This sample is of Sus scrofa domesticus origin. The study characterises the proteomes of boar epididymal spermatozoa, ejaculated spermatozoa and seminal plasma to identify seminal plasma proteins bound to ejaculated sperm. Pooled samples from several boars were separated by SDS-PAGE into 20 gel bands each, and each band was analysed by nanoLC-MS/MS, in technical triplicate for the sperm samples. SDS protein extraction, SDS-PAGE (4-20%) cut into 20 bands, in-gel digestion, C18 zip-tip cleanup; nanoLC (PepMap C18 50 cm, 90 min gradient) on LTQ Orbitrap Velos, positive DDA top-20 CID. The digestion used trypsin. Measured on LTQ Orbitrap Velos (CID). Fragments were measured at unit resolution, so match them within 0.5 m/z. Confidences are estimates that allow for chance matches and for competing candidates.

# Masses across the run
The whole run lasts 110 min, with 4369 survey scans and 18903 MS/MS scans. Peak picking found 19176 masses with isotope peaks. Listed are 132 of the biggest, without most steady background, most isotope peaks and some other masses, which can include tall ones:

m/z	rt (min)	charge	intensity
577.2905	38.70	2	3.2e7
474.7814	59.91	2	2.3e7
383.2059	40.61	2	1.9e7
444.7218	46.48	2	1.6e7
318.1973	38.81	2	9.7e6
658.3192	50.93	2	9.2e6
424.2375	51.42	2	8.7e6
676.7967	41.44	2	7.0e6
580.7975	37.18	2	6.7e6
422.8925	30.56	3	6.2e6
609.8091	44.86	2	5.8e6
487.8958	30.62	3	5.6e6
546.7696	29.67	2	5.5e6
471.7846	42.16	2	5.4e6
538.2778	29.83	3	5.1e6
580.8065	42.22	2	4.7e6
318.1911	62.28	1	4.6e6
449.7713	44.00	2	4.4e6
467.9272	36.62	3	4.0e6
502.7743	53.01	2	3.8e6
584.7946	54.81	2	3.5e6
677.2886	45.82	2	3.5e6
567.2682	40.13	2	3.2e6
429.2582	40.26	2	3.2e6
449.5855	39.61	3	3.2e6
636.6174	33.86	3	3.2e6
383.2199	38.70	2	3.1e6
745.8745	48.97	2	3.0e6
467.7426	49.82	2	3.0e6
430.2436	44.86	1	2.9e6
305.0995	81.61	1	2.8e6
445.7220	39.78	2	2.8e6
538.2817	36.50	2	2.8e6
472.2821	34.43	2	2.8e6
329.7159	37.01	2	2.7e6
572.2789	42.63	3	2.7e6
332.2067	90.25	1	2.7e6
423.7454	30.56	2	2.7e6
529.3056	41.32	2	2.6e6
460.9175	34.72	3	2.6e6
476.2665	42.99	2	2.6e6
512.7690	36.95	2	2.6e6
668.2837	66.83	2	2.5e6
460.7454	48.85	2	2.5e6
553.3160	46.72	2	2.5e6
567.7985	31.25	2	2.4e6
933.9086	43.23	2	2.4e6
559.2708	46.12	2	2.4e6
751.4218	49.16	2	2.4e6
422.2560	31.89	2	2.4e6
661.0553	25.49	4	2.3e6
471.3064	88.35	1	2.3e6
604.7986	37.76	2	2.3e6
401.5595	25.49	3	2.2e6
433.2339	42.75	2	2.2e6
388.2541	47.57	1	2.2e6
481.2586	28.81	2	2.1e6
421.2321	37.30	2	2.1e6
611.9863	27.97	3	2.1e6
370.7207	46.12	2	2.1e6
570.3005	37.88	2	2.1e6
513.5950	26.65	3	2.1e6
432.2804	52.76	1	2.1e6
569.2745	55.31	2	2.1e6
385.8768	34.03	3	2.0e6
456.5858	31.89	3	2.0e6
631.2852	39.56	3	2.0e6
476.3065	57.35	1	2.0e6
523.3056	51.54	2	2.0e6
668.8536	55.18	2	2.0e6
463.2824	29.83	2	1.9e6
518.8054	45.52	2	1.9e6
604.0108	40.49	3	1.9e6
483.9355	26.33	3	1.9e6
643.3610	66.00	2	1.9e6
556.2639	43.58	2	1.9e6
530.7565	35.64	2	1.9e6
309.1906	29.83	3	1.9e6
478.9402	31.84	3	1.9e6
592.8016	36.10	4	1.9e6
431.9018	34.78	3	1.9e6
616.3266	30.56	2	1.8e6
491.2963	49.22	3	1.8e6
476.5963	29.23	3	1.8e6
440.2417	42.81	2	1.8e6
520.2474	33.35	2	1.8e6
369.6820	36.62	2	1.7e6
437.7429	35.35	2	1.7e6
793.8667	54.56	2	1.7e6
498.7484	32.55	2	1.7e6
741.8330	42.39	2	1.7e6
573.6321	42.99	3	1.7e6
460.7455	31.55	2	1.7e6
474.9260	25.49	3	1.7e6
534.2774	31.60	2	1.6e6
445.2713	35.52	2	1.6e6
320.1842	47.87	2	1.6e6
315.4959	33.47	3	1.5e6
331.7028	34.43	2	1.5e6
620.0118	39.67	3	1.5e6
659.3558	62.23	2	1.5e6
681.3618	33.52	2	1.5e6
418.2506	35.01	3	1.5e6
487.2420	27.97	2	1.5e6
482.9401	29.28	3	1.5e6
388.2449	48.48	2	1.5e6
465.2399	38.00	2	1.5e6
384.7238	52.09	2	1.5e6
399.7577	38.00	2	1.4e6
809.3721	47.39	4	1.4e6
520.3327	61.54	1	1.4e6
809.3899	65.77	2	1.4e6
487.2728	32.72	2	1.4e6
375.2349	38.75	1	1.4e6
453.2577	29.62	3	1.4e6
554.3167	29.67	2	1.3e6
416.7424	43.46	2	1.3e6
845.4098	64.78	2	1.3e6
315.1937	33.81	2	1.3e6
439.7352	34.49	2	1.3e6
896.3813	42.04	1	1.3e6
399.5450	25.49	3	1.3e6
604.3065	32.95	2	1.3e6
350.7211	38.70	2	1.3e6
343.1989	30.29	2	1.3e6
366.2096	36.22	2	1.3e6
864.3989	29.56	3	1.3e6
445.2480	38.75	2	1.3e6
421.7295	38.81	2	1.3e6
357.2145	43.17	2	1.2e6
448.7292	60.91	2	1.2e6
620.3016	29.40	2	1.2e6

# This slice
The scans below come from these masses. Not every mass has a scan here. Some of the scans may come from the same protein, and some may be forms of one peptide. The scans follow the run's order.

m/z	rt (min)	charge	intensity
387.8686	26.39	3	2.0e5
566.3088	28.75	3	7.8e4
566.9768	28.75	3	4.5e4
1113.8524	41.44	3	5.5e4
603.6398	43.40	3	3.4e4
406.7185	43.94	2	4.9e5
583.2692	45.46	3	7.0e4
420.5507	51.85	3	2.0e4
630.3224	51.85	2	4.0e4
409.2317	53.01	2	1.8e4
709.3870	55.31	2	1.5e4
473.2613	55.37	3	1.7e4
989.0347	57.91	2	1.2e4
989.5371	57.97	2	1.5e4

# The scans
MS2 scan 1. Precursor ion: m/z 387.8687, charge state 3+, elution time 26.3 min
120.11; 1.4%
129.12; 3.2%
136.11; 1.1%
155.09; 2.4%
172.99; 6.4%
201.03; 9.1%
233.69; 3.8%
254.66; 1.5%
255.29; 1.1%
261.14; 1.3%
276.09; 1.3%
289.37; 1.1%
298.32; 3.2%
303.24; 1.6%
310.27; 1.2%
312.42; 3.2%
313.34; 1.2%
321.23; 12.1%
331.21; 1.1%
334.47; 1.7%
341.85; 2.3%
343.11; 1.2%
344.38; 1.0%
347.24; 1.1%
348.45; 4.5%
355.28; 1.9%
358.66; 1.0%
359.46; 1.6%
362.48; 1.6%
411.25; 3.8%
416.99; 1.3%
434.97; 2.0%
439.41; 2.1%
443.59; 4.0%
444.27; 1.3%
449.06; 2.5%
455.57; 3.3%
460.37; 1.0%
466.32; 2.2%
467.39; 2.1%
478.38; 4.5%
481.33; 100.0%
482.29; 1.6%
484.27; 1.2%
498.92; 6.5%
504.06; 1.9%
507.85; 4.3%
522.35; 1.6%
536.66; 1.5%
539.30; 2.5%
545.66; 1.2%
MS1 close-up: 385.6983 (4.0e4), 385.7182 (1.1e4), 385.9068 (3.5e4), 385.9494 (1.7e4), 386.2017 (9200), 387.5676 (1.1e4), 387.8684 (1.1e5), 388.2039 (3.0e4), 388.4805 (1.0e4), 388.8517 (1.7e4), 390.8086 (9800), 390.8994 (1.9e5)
Peptide: FKYPSQTYK
Conf.: 0.99
Could also be: none in contention
From: NADH-ubiquinone oxidoreductase chain 5 (MT-ND5, Q9TDR1)
Explained peaks:
ion	m/z
y8++	507.85
b5++	312.42
y1-H2O	129.12
y4	539.30
b3	439.41

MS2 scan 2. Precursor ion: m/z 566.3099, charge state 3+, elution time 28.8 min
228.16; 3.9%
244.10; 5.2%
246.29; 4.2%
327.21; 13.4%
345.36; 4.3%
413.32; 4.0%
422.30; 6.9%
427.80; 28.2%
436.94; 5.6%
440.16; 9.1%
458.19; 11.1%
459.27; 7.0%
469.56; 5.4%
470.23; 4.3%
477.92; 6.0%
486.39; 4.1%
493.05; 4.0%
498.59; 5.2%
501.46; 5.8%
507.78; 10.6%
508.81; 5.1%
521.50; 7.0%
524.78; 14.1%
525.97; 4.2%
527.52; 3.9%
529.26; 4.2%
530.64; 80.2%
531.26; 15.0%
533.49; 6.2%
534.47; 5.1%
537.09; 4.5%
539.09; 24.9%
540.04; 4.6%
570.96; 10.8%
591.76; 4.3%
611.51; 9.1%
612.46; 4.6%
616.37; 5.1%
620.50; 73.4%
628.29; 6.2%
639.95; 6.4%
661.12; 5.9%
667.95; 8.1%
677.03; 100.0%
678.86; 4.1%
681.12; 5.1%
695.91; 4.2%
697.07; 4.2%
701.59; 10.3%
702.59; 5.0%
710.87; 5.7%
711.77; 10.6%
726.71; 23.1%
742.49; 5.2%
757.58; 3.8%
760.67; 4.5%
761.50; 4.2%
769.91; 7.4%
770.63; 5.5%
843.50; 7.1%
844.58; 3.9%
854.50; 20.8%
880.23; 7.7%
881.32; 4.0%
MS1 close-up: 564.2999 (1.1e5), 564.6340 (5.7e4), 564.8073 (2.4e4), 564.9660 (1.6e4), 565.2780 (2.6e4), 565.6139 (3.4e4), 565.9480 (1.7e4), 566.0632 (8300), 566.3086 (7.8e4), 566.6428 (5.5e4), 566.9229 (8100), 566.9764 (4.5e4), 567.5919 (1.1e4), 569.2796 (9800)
Peptide: TGSVLVGKTPEASPEPK
Conf.: 0.99
Could also be: none in contention
From: 26S proteasome non-ATPase regulatory subunit 1 (PSMD1, A0A0B8RTB9)
Explained peaks:
ion	m/z
y13++	677.03
y12++	620.50
y8++	427.80
y14++	726.71
y8	854.50
b4-H2O	327.21
b5	458.19
y11++ or b12++	570.96
b5-H2O	440.16
y12-H2O++	611.51
y13-H2O++	667.95
b9	843.50
y6	628.29
y2	244.10
b8	742.49
y4	470.23
b9 13C	844.58

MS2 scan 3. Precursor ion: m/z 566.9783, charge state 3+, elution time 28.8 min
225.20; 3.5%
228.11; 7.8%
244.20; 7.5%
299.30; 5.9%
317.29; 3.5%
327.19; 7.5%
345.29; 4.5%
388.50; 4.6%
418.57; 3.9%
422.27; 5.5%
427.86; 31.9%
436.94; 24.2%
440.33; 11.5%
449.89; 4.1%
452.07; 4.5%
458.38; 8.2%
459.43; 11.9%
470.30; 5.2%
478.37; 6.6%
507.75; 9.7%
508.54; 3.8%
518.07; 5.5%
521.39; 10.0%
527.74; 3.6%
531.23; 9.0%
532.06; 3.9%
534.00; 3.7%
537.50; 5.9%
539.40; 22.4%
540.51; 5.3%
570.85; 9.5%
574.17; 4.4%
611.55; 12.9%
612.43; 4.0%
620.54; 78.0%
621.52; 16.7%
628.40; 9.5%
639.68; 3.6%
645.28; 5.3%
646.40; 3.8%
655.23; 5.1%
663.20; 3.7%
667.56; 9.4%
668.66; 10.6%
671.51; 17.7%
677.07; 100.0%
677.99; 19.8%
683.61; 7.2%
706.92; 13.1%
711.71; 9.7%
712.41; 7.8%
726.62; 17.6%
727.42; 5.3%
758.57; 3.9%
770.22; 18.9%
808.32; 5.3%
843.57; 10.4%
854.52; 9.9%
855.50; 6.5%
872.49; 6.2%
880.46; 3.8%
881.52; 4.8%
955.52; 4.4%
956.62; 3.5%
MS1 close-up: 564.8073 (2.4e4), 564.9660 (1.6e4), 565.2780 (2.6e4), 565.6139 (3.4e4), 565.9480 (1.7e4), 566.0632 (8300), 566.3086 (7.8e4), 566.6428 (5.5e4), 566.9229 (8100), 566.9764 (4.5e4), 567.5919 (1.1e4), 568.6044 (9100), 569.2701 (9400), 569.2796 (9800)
Peptide: TGSVLVGKTPEASPEPK with an M+2 precursor
Conf.: 0.99
Could also be: none in contention
From: 26S proteasome non-ATPase regulatory subunit 1 (PSMD1, A0A0B8RTB9)
Explained peaks:
ion	m/z
y13++	677.07
y12++	620.54
y8++	427.86
b6-H2O or y5-H2O	539.40
y15++	770.22
y14++	726.62
y12-H2O++ or y6-NH3	611.55
b5-H2O	440.33
b9	843.57
y8	854.52
y11++ or b12++	570.85
y6	628.40
b5	458.38
y2	244.20
b4-H2O	327.19
y9++	478.37
y8 13C	855.50
b9++	422.27
y4	470.30
b4	345.29
y9	955.52

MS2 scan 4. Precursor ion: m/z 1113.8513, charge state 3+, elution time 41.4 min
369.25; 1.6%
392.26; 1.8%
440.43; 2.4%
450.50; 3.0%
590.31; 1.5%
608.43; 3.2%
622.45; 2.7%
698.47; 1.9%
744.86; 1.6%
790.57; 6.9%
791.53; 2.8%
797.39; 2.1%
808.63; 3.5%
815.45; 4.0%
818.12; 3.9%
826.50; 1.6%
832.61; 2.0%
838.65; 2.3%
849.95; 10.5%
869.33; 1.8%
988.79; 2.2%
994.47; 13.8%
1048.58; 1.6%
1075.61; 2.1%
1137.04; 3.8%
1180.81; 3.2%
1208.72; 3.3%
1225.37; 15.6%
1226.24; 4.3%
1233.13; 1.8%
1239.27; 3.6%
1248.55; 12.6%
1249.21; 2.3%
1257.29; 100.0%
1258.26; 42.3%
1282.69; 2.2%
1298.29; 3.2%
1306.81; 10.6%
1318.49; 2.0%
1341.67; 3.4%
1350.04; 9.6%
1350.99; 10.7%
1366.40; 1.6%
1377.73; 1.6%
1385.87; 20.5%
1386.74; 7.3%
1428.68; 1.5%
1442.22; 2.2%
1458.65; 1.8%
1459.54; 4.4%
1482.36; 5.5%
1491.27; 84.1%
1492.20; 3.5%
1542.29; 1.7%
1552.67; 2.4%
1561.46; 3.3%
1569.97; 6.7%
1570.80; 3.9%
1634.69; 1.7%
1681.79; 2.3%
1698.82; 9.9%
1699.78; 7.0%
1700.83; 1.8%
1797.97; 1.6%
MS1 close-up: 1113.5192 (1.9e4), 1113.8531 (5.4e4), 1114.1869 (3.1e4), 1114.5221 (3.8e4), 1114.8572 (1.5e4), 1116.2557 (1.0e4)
Peptide: TVGTPIASVPGSTNTGTVPGSEKDSESM[+15.9949]ETEEK with an M+1 precursor
Conf.: 0.45
Could also be: TVGTPIASVPGSTN[+0.9840]TGTVPGSEKDSESM[+15.9949]ETEEK 0.25; TVGTPIASVPGSTN[+0.9840]TGTVP[+15.9949]GSEKDSESMETEEK 0.05
From: 26S proteasome non-ATPase regulatory subunit 1 (PSMD1, A0A0B8RTB9), if the peptide is right
Explained peaks (top candidate):
ion	m/z
y24++	1257.29
y27++	1385.87
y29+++	994.47
y25++	1306.81
y15++	849.95
y15	1698.82
y26++	1350.04
y15 13C	1699.78
y31++	1569.97
y23++	1208.72
b7-H2O	622.45
y24+++	838.65
y15-NH3	1681.79
b14	1282.69
y28++	1442.22
b9	826.50

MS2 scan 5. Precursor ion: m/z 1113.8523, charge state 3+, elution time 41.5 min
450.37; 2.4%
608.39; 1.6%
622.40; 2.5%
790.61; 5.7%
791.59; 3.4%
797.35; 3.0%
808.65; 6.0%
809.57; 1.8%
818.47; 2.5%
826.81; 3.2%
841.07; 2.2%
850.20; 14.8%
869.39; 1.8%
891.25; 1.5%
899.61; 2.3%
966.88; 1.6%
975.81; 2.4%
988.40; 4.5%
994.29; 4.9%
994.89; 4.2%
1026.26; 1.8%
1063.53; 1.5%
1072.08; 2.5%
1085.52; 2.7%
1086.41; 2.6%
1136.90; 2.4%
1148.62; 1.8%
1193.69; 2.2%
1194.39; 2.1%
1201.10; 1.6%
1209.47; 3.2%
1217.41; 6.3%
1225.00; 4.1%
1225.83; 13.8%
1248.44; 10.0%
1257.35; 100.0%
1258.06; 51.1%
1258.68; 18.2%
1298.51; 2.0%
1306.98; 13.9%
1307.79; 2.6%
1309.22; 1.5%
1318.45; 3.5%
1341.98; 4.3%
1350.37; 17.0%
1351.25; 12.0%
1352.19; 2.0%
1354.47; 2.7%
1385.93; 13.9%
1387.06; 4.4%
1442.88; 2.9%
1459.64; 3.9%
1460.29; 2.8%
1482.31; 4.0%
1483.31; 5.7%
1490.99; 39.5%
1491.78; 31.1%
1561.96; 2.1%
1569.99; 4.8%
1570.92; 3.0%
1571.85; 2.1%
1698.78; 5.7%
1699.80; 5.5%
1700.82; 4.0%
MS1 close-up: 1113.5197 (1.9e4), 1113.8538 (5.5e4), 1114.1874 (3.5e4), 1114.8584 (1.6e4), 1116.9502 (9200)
Peptide: TVGTPIASVPGSTN[+0.9840]TGTVPGSEKDSESM[+15.9949]ETEEK
Conf.: 0.80
Could also be: TVGTPIASVPGSTNTGTVPGSEKDSESM[+15.9949]ETEEK with an M+1 precursor 0.10
The 1 Da shift has two readings: isotope or deamidation.
From: 26S proteasome non-ATPase regulatory subunit 1 (PSMD1, A0A0B8RTB9)
Explained peaks (top candidate):
ion	m/z
y24++	1257.35
y29++	1490.99
y26++	1350.37
y15++	850.20
y27++	1385.93
y25++	1306.98
y24-H2O++	1248.44
y15	1698.78
y15 13C	1699.80
y28++	1442.88
y9	1085.52
b7-H2O	622.40
y21++	1136.90
y16++	899.61
y7	869.39

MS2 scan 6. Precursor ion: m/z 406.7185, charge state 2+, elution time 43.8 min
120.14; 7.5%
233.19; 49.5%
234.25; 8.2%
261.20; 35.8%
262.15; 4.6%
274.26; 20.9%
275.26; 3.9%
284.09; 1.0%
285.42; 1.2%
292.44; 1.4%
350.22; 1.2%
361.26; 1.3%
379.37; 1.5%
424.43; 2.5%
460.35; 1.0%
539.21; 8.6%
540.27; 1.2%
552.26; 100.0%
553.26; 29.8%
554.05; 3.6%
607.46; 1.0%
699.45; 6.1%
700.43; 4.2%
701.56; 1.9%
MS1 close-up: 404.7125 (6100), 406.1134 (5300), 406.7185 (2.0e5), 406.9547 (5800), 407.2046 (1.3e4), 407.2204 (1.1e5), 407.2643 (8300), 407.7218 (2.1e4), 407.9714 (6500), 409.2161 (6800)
Peptide: unidentified

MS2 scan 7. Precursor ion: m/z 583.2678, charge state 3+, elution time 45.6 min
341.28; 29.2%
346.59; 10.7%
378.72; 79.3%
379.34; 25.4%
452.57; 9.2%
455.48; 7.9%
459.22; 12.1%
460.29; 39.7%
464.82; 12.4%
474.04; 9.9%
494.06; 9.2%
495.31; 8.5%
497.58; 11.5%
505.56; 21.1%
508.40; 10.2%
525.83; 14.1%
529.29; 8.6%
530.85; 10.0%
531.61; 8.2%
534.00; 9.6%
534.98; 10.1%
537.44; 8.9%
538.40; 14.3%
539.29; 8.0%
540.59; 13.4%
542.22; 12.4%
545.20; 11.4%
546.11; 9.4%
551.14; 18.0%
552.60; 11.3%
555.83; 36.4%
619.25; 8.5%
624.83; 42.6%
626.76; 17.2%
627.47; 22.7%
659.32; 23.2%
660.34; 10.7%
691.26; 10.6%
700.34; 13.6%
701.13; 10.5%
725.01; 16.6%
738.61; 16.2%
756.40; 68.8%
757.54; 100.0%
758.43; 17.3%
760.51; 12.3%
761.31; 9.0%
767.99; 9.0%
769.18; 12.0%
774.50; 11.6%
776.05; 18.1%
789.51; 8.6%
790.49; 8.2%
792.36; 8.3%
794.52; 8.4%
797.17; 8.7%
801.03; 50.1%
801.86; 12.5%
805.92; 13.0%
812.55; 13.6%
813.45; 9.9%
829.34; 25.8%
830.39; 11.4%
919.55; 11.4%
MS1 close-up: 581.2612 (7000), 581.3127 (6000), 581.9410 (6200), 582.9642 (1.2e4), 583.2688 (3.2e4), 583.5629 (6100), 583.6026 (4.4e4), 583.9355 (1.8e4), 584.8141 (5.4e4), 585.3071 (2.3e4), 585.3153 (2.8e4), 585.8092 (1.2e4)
Peptide: FSNM[+15.9949]LGYYPSIM[+15.9949]HR
Conf.: 0.99
Could also be: none in contention
From: NADH-ubiquinone oxidoreductase chain 5 (MT-ND5, Q9TDR1)
Explained peaks:
ion	m/z
y12++	757.54
y6++	378.72
y6	756.40
y13++	801.03
y7++	460.29
b7	829.34
y5	659.32
y10++	626.76
y11++	700.34
y3	459.22
b9++	545.20
y7	919.55
b7 13C	830.39
y5 13C	660.34

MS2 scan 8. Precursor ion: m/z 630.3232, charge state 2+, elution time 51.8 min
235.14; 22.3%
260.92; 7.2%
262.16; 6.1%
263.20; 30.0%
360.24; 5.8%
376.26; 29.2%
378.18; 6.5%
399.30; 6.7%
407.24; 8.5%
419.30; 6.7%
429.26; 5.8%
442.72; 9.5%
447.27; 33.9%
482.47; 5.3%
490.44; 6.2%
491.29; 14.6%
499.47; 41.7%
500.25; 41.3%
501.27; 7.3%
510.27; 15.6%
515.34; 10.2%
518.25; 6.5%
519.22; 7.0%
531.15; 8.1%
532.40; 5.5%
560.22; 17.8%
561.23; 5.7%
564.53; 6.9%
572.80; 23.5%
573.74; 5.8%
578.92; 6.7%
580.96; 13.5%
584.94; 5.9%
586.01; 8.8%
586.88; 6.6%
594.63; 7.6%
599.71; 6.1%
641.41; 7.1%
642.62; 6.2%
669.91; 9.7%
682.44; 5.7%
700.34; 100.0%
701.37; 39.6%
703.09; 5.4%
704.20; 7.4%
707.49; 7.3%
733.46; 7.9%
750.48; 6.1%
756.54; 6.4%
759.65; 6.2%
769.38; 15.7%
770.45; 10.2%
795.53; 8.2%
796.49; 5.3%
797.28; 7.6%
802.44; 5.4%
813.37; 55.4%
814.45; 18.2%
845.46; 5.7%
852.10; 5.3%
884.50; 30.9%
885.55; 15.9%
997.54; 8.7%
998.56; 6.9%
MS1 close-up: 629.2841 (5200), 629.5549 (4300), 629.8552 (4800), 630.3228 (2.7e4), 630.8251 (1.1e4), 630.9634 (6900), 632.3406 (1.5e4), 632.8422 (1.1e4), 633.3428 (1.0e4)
Peptide: DFLALAETHSR
Conf.: 0.99
Could also be: none in contention
From: Oxysterol-binding protein (OSBP2, A0A8D1WRX3)
Explained peaks:
ion	m/z
y6	700.34
y7	813.37
y9++	499.47
y6 13C	701.37
b4	447.27
y8	884.50
b2	263.20
b3	376.26
y10++	572.80
a2	235.14
y7 13C	814.45
b5	560.22
y8 13C	885.55
y8++	442.72
y9	997.54
y7++	407.24
y3	399.30
a4	419.30
y2	262.16
b4-H2O	429.26
b5 13C	561.23

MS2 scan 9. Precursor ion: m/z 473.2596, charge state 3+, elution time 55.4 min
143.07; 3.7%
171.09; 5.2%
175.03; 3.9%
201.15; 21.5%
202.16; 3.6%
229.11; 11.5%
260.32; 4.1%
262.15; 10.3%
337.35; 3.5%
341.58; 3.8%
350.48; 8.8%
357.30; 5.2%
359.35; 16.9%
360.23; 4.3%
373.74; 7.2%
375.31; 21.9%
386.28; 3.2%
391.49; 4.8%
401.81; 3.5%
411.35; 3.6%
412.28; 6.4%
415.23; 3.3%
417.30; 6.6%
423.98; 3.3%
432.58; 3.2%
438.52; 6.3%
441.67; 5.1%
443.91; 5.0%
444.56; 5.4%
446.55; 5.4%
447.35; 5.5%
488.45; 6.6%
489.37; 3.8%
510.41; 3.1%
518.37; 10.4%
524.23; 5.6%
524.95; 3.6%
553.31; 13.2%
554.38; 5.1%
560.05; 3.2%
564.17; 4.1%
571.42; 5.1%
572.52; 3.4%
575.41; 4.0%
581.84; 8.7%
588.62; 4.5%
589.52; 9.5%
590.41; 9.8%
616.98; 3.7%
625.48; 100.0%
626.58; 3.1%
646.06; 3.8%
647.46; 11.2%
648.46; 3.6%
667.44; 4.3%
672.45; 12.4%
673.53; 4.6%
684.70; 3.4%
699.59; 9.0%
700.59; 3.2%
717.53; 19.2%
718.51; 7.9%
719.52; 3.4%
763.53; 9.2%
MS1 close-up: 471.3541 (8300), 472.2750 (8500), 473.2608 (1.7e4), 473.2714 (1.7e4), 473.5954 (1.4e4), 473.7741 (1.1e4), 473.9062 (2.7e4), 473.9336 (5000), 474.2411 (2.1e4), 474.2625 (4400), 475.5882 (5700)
Peptide: QIDSQKETLLSR
Conf.: 0.99
Could also be: none in contention
From: Centrosomal protein 290 (CEP290, A0A8W4FPJ1)
Explained peaks:
ion	m/z
y3	375.31
y2	262.15
y5	589.52
y4	488.45
y5-H2O	571.42

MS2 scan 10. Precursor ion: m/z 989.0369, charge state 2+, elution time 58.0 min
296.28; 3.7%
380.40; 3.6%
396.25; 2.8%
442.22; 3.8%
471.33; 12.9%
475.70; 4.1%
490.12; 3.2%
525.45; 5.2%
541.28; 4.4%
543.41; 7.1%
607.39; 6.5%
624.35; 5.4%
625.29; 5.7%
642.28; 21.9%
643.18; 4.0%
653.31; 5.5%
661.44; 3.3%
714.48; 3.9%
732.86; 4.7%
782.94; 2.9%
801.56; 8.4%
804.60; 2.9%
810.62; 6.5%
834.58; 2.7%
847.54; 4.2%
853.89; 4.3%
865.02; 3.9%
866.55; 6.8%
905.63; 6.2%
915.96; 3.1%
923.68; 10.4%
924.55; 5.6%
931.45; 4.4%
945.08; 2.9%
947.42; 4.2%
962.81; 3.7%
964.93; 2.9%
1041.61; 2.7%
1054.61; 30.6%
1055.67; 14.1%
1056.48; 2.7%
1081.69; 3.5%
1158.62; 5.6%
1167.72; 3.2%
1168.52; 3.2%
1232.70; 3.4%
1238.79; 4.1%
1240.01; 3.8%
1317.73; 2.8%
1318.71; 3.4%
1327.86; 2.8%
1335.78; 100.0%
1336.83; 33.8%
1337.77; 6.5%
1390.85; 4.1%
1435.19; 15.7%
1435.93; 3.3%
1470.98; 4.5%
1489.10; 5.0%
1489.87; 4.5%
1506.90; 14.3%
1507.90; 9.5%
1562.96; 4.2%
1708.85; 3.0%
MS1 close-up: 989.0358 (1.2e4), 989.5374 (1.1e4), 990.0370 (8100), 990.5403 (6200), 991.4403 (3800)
Peptide: TPSEQVPALGPVSGSVPLNK
Conf.: 0.90
Could also be: none in contention
From: Oxysterol-binding protein (OSBP2, A0A8D1WRX3)
Explained peaks:
ion	m/z
y14	1335.78
y14 13C	1336.83
y11	1054.61
b6	642.28
y15	1435.19
b16	1506.90
y11 13C	1055.67
y4	471.33
b9	923.68
b16 13C	1507.90
y8	801.56
b5	543.41
b8	810.62
b9-H2O	905.63
b6-NH3	625.29
b9 13C	924.55
b12-H2O	1158.62
b6-H2O	624.35
b5-H2O	525.45
y16	1562.96
b15-NH3	1390.85
y13	1238.79
b6 13C	643.18
y7	714.48
y12	1167.72
y14-H2O	1317.73

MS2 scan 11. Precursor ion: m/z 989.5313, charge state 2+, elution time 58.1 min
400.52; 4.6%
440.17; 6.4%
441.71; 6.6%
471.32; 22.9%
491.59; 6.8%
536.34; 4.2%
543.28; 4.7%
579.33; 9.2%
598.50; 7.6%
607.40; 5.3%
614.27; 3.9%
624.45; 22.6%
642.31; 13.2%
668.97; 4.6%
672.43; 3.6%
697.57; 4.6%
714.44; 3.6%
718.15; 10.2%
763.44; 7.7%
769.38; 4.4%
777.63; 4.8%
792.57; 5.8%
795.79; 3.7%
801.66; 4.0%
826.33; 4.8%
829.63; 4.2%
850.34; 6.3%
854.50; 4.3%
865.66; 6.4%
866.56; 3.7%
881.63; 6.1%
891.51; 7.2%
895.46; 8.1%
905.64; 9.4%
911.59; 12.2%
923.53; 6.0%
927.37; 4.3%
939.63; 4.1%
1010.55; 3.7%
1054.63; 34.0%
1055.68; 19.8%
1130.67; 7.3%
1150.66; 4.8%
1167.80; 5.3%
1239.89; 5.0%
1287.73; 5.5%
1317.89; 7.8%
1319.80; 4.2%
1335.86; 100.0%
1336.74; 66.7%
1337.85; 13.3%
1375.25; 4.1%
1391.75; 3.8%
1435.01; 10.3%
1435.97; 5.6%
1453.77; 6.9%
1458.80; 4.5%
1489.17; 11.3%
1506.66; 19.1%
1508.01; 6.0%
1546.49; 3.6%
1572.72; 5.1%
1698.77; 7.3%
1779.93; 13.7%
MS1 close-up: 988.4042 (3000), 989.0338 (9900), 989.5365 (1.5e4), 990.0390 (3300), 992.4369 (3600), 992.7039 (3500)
Peptide: TPSEQVPALGPVSGSVPLNK with an M+1 precursor
Conf.: 0.50
Could also be: none in contention
From: Oxysterol-binding protein (OSBP2, A0A8D1WRX3), if the peptide is right
Explained peaks:
ion	m/z
y14	1335.86
y14 13C	1336.74
y11	1054.63
y4	471.32
b6-H2O	624.45
y11 13C	1055.68
b16	1506.66
b6	642.31
y15	1435.01
y15++	718.15
b9-H2O	905.64
a9	895.46
y14-H2O	1317.89
b9	923.53
b8-H2O	792.57
y15 13C	1435.97
y12	1167.80
y12-NH3	1150.66
b5	543.28
a6	614.27
y7	714.44

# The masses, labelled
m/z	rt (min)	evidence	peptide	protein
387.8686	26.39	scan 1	FKYPSQTYK	MT-ND5
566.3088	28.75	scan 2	TGSVLVGKTPEASPEPK	PSMD1
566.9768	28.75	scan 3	TGSVLVGKTPEASPEPK with an M+2 precursor	PSMD1
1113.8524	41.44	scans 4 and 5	TVGTPIASVPGSTN[+0.9840]TGTVPGSEKDSESM[+15.9949]ETEEK (uncertain)	PSMD1
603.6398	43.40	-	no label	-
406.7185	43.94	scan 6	no label	-
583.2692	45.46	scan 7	FSNM[+15.9949]LGYYPSIM[+15.9949]HR	MT-ND5
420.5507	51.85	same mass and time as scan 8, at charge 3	DFLALAETHSR	OSBP2
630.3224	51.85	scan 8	DFLALAETHSR	OSBP2
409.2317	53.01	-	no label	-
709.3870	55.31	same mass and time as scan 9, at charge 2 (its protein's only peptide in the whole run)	QIDSQKETLLSR	CEP290 (rests on one peptide)
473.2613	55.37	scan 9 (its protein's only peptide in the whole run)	QIDSQKETLLSR	CEP290 (rests on one peptide)
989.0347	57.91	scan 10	TPSEQVPALGPVSGSVPLNK	OSBP2
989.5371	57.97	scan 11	TPSEQVPALGPVSGSVPLNK with an M+1 precursor (uncertain)	OSBP2, if the peptide is right

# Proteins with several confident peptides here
- Scans 1 and 7: 2 peptides of NADH-ubiquinone oxidoreductase chain 5 (MT-ND5, Q9TDR1). These scans cover residues 513-535 of its 606 residues.
- Scans 2, 3 and 5: 2 peptides of 26S proteasome non-ATPase regulatory subunit 1 (PSMD1, A0A0B8RTB9). These scans cover residues 270-319 of its 953 residues. Scan 4 may belong here too.
- Scans 8 and 10: 2 peptides of Oxysterol-binding protein (OSBP2, A0A8D1WRX3). These scans cover residues 125-144 and 377-387 of its 915 residues. Scan 11 may belong here too.